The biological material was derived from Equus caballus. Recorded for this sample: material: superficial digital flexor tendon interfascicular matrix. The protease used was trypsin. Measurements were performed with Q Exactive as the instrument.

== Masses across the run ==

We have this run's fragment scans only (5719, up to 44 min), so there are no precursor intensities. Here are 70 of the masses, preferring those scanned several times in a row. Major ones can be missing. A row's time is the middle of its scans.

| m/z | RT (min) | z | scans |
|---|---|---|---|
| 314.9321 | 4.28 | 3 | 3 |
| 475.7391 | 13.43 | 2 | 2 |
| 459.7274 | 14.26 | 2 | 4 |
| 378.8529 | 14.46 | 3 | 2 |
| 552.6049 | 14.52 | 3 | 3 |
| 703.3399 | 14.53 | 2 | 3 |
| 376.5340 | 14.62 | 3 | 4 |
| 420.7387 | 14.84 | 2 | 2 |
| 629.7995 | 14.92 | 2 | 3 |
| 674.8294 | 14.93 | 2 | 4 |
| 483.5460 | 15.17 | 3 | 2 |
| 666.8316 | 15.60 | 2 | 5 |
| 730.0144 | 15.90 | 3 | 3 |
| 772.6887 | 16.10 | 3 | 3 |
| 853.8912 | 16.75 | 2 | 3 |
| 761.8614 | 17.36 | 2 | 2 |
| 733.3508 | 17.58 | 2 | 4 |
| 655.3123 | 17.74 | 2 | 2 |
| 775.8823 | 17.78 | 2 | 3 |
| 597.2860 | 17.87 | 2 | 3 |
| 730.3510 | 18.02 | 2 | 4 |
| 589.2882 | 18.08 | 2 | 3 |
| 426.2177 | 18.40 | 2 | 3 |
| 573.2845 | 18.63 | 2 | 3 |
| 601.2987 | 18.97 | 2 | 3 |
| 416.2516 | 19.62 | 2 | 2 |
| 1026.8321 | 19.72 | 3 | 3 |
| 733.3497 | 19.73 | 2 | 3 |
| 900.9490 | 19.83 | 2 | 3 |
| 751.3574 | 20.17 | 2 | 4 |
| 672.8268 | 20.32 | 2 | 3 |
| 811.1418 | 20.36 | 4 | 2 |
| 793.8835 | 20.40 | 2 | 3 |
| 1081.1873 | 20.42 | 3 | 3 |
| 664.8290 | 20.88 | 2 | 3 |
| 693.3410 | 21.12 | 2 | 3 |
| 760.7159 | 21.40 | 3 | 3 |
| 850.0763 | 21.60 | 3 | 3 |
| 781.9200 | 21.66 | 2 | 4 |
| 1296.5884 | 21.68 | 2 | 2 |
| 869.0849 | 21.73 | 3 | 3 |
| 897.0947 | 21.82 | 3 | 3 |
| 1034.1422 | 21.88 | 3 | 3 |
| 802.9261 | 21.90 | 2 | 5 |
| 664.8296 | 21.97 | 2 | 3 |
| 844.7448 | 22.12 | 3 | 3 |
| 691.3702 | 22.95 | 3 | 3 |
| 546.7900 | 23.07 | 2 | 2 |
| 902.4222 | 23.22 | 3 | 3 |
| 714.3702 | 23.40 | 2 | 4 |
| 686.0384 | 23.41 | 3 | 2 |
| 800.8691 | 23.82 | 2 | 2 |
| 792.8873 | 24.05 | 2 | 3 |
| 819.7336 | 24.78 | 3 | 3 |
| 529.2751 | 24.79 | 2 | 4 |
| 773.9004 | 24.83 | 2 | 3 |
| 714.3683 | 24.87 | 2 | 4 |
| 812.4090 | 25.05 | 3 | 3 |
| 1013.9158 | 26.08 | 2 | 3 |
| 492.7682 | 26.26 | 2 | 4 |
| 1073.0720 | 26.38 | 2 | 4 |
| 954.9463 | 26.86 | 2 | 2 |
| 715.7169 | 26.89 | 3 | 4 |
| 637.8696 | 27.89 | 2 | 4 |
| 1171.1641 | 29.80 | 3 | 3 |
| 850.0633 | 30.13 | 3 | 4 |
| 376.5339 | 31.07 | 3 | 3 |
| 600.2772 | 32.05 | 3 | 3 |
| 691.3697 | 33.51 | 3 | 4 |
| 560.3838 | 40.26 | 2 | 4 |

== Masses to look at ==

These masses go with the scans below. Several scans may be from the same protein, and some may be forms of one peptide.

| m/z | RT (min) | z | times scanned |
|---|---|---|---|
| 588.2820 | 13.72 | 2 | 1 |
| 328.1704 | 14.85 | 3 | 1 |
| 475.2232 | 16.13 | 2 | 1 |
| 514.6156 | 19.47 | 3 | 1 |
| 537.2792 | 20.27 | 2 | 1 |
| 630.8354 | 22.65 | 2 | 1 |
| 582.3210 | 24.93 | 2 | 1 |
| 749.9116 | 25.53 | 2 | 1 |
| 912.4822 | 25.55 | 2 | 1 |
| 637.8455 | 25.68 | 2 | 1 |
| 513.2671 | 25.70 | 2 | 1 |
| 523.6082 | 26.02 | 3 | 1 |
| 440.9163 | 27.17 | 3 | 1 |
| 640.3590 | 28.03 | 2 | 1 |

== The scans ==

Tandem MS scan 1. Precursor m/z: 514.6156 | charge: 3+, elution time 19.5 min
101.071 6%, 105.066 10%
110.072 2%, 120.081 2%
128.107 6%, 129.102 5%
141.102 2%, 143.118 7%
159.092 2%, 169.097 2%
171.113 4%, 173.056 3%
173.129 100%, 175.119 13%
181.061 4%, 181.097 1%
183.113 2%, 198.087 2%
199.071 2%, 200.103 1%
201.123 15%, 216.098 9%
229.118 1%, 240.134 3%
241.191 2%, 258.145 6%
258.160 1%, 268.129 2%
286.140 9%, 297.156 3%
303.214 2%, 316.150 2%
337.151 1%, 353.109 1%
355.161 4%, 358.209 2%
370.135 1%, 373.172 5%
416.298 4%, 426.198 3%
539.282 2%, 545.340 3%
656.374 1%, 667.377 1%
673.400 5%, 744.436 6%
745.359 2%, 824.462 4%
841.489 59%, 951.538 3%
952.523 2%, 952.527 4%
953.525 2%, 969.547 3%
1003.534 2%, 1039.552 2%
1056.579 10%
Rank 1: SLDGISQPAQELKR (almost certain)
Explained peaks: imm Q = 101.071; internal-PA-CO = 141.102; internal-GI-CO = 143.118; internal-PA = 169.097; internal-GI = 171.113; internal-DG = 173.056; a2 = 173.129; y1 = 175.119; b2-H2O = 183.113; internal-SQ-H2O = 198.087; internal-AQ = 200.103; b2 = 201.123; internal-SQ = 216.098; internal-LD = 229.118; internal-GIS-H2O = 240.134; internal-GIS = 258.145; internal-LDG = 286.140; internal-QPA = 297.156; y2 = 303.214; b3 = 316.150; b4-H2O = 355.161; b4 = 373.172; y3 = 416.298; internal-PAQE = 426.198; internal-PAQEL = 539.282; y4 = 545.340; y5-NH3 = 656.374; internal-PAQELK = 667.377; y5 = 673.400; y6 = 744.436; y7-NH3 = 824.462; y7 = 841.489; y8-H2O = 951.538; y8-NH3 = 952.523; y8 = 969.547; y9-NH3 = 1039.552; y9 = 1056.579

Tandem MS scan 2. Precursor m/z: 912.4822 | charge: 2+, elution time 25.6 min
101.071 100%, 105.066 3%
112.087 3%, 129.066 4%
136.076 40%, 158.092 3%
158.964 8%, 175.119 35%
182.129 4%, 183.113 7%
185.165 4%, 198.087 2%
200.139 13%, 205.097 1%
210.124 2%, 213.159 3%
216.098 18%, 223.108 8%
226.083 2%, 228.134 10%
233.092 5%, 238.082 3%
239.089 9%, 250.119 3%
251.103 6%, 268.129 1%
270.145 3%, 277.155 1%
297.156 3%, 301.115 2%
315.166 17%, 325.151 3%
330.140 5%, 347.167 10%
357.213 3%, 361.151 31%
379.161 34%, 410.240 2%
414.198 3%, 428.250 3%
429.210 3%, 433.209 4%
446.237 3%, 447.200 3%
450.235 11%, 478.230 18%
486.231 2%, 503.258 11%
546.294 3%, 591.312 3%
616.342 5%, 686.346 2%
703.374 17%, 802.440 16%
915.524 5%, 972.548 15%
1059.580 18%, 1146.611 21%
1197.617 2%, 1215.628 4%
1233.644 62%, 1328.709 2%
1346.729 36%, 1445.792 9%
Rank 1: YSQVISSSGIVSLGVGDR (almost certain)
Explained peaks: imm Q = 101.071; imm R-NH3 = 112.087; imm Y = 136.076; y1-NH3 = 158.092; y1 = 175.119; internal-VI-CO = 185.165; internal-SQ-H2O = 198.087; internal-QV-CO = 200.139; internal-VI = 213.159; internal-SQ = 216.098; a2 = 223.108; internal-QV = 228.134; b2-H2O = 233.092; b2 = 251.103; internal-SQV-H2O = 297.156; internal-SQV = 315.166; y3-NH3 = 330.140; y3 = 347.167; internal-SGIV = 357.213; b3-H2O = 361.151; b3 = 379.161; internal-SQVI = 428.250; y4-NH3 = 429.210; y4 = 446.237; a4 = 450.235; b4 = 478.230; y5-NH3 = 486.231; y5 = 503.258; b5 = 591.312; y6 = 616.342; y7-NH3 = 686.346; y7 = 703.374; y8 = 802.440; y9 = 915.524; y10 = 972.548; y11 = 1059.580; y12 = 1146.611; y13-H2O = 1215.628; y13 = 1233.644; y14-H2O = 1328.709; y14 = 1346.729; y15 = 1445.792

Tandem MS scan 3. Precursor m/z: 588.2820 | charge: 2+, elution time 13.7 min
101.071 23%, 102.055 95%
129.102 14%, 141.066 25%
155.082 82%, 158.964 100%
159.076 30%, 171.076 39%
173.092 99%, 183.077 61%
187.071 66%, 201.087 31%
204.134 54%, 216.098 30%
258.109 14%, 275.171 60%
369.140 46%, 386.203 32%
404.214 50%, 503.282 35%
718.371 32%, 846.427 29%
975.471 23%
Rank 1: EAEGASQVEAGK (almost certain)
Explained peaks: imm Q = 101.071; a1 = 102.055; y1-H2O = 129.102; internal-AS-H2O = 141.066; internal-AS = 159.076; a2 = 173.092; b2-H2O = 183.077; internal-EG = 187.071; b2 = 201.087; y2 = 204.134; internal-SQ = 216.098; internal-AEG = 258.109; y3 = 275.171; b4-H2O = 369.140; y4-H2O = 386.203; y4 = 404.214; y5 = 503.282; y7 = 718.371; y9 = 846.427; y10 = 975.471

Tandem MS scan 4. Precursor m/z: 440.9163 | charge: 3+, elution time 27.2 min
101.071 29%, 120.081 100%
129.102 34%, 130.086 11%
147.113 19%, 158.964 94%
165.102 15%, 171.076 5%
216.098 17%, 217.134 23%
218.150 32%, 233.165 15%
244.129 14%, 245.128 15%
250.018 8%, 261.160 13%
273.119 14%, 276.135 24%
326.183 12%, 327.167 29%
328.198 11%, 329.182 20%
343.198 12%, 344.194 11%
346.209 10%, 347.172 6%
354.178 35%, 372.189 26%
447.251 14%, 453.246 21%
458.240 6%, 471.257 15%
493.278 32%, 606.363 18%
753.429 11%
Rank 1: QSGVVPFIFQAK (almost certain)
Explained peaks: a1 = 101.071; imm F = 120.081; y1-H2O = 129.102; y1-NH3 = 130.086; y1 = 147.113; b2 = 216.098; internal-PF-CO = 217.134; y2 = 218.150; internal-FI-CO = 233.165; internal-SGV = 244.129; internal-PF = 245.128; internal-FI = 261.160; b3 = 273.119; internal-FQ = 276.135; y3-H2O = 328.198; y3-NH3 = 329.182; internal-SGVV = 343.198; a4 = 344.194; y3 = 346.209; internal-FQA = 347.172; b4-H2O = 354.178; b4 = 372.189; b5-H2O = 453.246; b5 = 471.257; y4 = 493.278; y5 = 606.363; y6 = 753.429

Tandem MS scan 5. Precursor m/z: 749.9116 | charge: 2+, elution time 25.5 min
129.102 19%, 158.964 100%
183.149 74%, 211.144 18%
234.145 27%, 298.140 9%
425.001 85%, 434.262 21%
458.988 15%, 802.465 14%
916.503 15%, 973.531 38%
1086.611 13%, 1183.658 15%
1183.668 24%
Rank 1: DSIPLGNGPTLSLSK (almost certain)
Explained peaks: y1-H2O = 129.102; y2 = 234.145; b3-H2O = 298.140; y4 = 434.262; y8 = 802.465; y9 = 916.503; y10 = 973.531; y11 = 1086.611; y12 = 1183.668

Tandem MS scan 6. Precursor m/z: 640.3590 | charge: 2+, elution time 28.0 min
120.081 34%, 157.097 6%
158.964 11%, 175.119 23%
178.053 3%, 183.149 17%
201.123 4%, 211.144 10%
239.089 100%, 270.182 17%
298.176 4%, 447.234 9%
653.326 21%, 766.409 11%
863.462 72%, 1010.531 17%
Rank 1: VGIFPISYVER (almost certain)
Explained peaks: imm F = 120.081; b2 = 157.097; y1 = 175.119; internal-PI-CO = 183.149; internal-IS = 201.123; internal-PI = 211.144; b3 = 270.182; internal-PIS = 298.176; y5 = 653.326; y6 = 766.409; y7 = 863.462; y8 = 1010.531

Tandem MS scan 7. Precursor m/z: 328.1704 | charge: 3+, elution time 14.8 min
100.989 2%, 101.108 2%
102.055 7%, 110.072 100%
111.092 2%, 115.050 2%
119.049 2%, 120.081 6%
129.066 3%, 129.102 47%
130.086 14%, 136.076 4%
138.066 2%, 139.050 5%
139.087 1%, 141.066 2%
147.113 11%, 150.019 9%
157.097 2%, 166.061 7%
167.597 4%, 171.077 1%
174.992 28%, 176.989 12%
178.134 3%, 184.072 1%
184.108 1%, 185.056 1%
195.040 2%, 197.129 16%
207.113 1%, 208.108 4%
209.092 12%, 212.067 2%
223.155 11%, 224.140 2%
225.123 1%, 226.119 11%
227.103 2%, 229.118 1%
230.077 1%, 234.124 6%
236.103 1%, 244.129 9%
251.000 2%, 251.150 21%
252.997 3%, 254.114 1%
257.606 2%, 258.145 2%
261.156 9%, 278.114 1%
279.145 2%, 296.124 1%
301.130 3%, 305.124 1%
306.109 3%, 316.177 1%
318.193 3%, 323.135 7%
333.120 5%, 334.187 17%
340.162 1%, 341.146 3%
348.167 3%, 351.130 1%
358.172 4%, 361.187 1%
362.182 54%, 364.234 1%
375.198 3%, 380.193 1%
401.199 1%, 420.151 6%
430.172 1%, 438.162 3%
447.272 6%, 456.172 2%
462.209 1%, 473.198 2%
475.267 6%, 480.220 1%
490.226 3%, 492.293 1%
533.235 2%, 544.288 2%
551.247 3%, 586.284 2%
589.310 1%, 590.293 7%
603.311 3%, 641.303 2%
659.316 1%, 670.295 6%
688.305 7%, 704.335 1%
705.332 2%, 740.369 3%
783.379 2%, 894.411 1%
Rank 1: ELHLDNNK (almost certain)
Explained peaks: imm K = 101.108; a1 = 102.055; imm H = 110.072; y1-H2O = 129.102; y1-NH3 = 130.086; y1 = 147.113; b2-H2O = 225.123; y2-NH3 = 244.129; y2 = 261.156; y3-NH3 = 358.172; b3-H2O = 362.182; internal-LHL = 364.234; y3 = 375.198; b3 = 380.193; y4-NH3 = 473.198; b4-H2O = 475.267; internal-HLDN = 480.220; y4 = 490.226; y5-NH3 = 586.284; b5-H2O = 590.293; y5 = 603.311; b6-H2O = 704.335; y6 = 740.369

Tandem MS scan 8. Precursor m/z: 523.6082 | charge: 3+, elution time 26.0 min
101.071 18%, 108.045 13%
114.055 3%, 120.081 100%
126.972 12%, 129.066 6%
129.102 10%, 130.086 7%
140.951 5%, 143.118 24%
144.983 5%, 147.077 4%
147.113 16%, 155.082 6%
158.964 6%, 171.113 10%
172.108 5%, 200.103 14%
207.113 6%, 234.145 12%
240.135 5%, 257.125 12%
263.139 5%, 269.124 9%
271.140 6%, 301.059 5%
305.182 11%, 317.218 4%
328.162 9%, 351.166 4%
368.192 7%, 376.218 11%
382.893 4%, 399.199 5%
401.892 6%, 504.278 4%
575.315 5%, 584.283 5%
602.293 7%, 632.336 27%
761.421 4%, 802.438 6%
Rank 1: QASVFSFGLGAQAASK (almost certain)
Explained peaks: a1 = 101.071; imm F = 120.081; internal-GA = 129.066; y1-H2O = 129.102; y1-NH3 = 130.086; internal-GL-CO = 143.118; y1 = 147.113; internal-GL = 171.113; a2 = 172.108; b2 = 200.103; y2 = 234.145; internal-GAQ = 257.125; b3-H2O = 269.124; internal-AQA = 271.140; y3 = 305.182; internal-GAQA = 328.162; b4-H2O = 368.192; y4 = 376.218; y5 = 504.278; y6 = 575.315; b6-H2O = 602.293; y7 = 632.336; y9 = 802.438

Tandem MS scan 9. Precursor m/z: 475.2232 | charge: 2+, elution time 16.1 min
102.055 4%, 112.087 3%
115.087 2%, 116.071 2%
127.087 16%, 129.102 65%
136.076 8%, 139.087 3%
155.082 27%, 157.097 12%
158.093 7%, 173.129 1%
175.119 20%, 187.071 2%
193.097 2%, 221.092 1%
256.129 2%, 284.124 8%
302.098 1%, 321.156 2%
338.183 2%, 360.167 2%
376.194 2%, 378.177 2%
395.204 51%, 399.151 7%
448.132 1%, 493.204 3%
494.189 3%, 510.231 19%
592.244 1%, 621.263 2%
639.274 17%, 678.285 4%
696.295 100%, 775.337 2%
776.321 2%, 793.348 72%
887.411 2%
Rank 1: GVPGEDGYR (almost certain)
Explained peaks: imm E = 102.055; imm R-NH3 = 112.087; internal-PG-CO = 127.087; a2 = 129.102; imm Y = 136.076; b2-H2O = 139.087; internal-PG = 155.082; b2 = 157.097; y1-NH3 = 158.093; y1 = 175.119; internal-GE = 187.071; internal-GY-CO = 193.097; internal-GY = 221.092; internal-PGE = 284.124; internal-GED = 302.098; y2-NH3 = 321.156; y2 = 338.183; y3-NH3 = 378.177; y3 = 395.204; internal-PGED = 399.151; y4-NH3 = 493.204; y4 = 510.231; y5-H2O = 621.263; y5 = 639.274; y6-H2O = 678.285; y6 = 696.295; y7-NH3 = 776.321; y7 = 793.348

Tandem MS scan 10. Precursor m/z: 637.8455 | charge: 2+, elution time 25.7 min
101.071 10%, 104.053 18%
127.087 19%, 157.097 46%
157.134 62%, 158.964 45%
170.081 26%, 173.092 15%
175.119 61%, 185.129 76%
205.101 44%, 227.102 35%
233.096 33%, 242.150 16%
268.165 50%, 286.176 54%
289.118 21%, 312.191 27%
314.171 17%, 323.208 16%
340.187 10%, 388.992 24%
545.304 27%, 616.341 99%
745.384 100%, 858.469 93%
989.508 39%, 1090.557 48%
Rank 1: LATMLEALQER (almost certain)
Explained peaks: imm Q = 101.071; imm M = 104.053; a2 = 157.134; internal-AT = 173.092; y1 = 175.119; b2 = 185.129; internal-TM-CO = 205.101; internal-TM = 233.096; internal-LQ = 242.150; b3-H2O = 268.165; b3 = 286.176; internal-LEA = 314.171; y4 = 545.304; y5 = 616.341; y6 = 745.384; y7 = 858.469; y8 = 989.508; y9 = 1090.557

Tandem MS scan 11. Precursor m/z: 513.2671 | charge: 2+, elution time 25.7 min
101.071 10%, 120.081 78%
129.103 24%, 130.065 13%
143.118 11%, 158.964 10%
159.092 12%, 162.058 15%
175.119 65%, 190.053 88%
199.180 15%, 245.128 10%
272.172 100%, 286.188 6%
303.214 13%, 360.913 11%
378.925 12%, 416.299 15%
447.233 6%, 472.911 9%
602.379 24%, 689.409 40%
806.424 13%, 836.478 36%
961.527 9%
Rank 1: (ac)-M(ox)FSWLKR (almost certain)
Explained peaks: imm F = 120.081; imm W = 159.092; a1 = 162.058; y1 = 175.119; b1 = 190.053; y2-NH3 = 286.188; y2 = 303.214; y3 = 416.299; y4 = 602.379; y5 = 689.409; y6 = 836.478

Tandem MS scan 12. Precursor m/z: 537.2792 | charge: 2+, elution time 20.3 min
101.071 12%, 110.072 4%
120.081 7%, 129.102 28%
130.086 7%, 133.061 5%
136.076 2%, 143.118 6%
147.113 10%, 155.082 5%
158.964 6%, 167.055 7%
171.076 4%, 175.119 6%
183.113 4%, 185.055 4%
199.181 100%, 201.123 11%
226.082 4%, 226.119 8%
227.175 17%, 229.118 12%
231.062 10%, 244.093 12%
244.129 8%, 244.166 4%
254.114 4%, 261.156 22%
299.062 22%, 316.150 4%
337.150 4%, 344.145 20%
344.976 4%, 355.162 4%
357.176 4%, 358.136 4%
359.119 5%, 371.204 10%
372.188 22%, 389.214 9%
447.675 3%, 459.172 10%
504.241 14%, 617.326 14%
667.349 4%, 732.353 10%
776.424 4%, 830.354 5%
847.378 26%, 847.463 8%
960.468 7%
Rank 1: LLDDLDQNK (almost certain)
Explained peaks: imm Q = 101.071; y1-H2O = 129.102; y1-NH3 = 130.086; y1 = 147.113; a2 = 199.181; internal-LD-CO = 201.123; b2 = 227.175; internal-LD = 229.118; internal-DD = 231.062; internal-DQ = 244.093; y2-NH3 = 244.129; y2 = 261.156; internal-LDD = 344.145; internal-LDQ = 357.176; internal-DQN = 358.136; y3-H2O = 371.204; y3-NH3 = 372.188; y3 = 389.214; internal-DDLD = 459.172; y4 = 504.241; y5 = 617.326; y6 = 732.353; y7-NH3 = 830.354; y7 = 847.378; y8 = 960.468

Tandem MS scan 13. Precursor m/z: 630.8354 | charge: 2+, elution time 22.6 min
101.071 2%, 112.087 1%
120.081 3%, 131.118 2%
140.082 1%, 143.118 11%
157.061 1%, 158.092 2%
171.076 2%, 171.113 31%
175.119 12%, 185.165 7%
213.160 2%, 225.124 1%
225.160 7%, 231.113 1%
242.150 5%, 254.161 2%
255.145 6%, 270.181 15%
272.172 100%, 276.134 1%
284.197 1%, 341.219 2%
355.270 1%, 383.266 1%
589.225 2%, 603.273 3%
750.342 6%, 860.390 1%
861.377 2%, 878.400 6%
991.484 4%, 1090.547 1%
Rank 1: VAVIQFSEDPR (almost certain)
Explained peaks: imm Q = 101.071; imm R-NH3 = 112.087; imm F = 120.081; a2 = 143.118; y1-NH3 = 158.092; b2 = 171.113; y1 = 175.119; internal-VI-CO = 185.165; internal-VI = 213.160; internal-IQ = 242.150; y2-H2O = 254.161; y2-NH3 = 255.145; b3 = 270.181; y2 = 272.172; internal-QF = 276.134; internal-AVI = 284.197; internal-VIQ = 341.219; a4 = 355.270; b4 = 383.266; y5 = 603.273; y6 = 750.342; y7-H2O = 860.390; y7-NH3 = 861.377; y7 = 878.400; y8 = 991.484; y9 = 1090.547

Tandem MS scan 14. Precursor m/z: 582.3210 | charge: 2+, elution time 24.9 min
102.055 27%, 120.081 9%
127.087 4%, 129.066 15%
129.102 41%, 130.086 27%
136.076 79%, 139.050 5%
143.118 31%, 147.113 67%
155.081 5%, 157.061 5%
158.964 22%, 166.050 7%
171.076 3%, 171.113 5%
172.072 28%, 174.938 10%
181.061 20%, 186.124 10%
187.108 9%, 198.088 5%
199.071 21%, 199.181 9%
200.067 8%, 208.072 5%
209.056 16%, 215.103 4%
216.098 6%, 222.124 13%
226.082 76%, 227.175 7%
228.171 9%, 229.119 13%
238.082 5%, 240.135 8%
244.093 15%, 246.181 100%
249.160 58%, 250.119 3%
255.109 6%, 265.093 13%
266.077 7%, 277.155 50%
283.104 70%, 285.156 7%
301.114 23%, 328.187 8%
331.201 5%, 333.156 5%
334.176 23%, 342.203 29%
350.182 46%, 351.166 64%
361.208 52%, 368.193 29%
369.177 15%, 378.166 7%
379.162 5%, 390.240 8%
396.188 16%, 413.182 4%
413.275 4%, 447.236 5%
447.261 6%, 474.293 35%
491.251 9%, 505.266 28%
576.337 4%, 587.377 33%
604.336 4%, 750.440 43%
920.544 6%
Rank 1: ENGIYLIDVK (almost certain)
Explained peaks: a1 = 102.055; y1-H2O = 129.102; y1-NH3 = 130.086; imm Y = 136.076; internal-GI-CO = 143.118; y1 = 147.113; internal-GI = 171.113; internal-NG = 172.072; internal-DV-CO = 187.108; internal-LI-CO = 199.181; internal-DV = 215.103; a2 = 216.098; b2-H2O = 226.082; internal-LI = 227.175; y2-H2O = 228.171; internal-ID = 229.119; b2 = 244.093; y2 = 246.181; internal-IY-CO = 249.160; internal-IY = 277.155; b3-H2O = 283.104; internal-NGI = 285.156; b3 = 301.114; internal-IDV = 328.187; internal-GIY = 334.176; internal-LID = 342.203; y3 = 361.208; internal-IYL = 390.240; b4-H2O = 396.188; internal-GIYL = 447.261; y4 = 474.293; internal-YLID = 505.266; y5 = 587.377; y6 = 750.440; y8 = 920.544

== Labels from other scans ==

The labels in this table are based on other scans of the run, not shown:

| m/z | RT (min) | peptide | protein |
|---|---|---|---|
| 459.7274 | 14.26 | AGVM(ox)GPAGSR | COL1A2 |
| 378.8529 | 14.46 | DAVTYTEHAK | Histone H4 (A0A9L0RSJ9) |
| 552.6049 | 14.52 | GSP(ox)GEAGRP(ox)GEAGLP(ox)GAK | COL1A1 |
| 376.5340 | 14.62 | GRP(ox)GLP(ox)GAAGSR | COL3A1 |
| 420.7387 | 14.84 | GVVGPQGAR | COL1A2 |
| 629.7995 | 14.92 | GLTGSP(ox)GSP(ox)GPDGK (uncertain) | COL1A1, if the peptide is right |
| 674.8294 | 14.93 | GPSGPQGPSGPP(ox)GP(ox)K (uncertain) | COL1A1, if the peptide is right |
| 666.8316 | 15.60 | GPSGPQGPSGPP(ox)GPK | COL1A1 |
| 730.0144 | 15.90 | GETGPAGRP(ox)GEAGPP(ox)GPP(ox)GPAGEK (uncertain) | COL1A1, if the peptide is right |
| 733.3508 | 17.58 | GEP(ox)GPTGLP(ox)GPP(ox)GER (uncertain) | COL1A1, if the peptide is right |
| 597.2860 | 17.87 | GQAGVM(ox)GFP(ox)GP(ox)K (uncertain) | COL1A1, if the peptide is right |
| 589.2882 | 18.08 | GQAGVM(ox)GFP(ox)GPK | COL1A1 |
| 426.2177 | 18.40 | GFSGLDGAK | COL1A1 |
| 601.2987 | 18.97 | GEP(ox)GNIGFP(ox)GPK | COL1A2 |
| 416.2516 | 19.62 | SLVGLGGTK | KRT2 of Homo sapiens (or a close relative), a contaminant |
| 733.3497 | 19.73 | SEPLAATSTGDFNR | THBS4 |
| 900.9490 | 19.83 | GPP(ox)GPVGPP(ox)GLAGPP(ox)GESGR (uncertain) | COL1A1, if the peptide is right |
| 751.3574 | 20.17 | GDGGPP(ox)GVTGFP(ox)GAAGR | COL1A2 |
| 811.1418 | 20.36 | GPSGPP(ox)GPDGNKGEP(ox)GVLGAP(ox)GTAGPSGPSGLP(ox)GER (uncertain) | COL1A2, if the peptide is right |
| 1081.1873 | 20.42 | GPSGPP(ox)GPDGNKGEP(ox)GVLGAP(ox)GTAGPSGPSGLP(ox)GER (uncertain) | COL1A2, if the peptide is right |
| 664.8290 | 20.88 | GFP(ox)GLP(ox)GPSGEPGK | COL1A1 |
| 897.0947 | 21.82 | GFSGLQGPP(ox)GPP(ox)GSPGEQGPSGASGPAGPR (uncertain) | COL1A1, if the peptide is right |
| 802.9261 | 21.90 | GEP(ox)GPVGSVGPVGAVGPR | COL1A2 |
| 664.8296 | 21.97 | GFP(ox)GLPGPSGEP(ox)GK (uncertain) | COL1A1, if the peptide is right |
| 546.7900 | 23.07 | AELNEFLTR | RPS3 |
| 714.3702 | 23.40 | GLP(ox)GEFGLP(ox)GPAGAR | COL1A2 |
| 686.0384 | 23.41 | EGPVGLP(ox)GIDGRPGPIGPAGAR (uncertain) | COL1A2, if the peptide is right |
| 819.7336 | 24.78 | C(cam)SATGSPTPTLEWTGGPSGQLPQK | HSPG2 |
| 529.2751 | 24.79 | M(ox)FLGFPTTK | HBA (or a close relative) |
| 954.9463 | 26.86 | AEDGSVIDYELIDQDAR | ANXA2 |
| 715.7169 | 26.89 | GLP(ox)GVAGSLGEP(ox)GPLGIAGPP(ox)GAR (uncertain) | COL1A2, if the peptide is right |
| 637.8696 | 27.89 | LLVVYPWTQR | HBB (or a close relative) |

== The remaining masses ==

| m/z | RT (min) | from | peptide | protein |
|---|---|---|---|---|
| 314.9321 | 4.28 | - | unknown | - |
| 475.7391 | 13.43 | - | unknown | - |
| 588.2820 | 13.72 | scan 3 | EAEGASQVEAGK | CALD1 |
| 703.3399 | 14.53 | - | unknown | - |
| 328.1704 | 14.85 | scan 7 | ELHLDNNK | DCN (or a close relative) |
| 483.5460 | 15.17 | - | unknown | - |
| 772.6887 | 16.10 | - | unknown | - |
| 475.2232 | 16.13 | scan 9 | GVPGEDGYR | COL6A3 |
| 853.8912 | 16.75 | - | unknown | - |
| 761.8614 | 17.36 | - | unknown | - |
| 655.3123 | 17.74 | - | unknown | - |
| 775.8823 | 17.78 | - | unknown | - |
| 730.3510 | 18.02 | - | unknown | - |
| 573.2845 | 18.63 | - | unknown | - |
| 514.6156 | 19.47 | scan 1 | SLDGISQPAQELKR | COL6A3 |
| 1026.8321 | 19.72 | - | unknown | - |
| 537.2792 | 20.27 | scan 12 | LLDDLDQNK | S100A6 |
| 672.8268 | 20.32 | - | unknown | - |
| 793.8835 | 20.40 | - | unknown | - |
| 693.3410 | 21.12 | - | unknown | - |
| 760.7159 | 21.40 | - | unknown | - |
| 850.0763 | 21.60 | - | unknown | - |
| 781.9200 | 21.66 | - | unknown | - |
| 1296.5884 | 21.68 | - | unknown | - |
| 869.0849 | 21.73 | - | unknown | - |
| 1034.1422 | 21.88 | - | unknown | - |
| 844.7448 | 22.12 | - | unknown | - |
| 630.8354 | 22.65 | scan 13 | VAVIQFSEDPR | COL6A3 |
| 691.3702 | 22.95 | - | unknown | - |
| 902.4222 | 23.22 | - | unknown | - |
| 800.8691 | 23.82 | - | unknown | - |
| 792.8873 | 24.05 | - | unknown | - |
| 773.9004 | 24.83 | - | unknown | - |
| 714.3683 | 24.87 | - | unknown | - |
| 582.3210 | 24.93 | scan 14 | ENGIYLIDVK | FLNA |
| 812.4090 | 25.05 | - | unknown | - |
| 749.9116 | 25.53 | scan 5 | DSIPLGNGPTLSLSK | BCAM |
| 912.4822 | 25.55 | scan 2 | YSQVISSSGIVSLGVGDR | COL6A3 |
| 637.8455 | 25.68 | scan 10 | LATMLEALQER | CAVIN3 |
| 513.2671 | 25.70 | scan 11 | (ac)-M(ox)FSWLKR | EHD2 |
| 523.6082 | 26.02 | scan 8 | QASVFSFGLGAQAASK | COL6A3 |
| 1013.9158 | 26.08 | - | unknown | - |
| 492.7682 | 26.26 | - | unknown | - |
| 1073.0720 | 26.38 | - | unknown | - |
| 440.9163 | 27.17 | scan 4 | QSGVVPFIFQAK | COL6A3 |
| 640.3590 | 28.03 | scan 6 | VGIFPISYVER | SORBS2 |
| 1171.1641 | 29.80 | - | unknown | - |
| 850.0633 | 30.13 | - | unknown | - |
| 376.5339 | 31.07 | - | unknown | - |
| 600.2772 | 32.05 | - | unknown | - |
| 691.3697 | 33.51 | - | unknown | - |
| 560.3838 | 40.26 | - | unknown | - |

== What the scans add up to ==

- Scans 1, 2, 4, 8, 9 and 13: 6 peptides of Collagen alpha-3(VI) chain (COL6A3, A0A5F5PTP6). These scans cover residues 477-492, 667-680, 1071-1082, 1377-1387, 1665-1682 and 2159-2167 of its 3273 residues.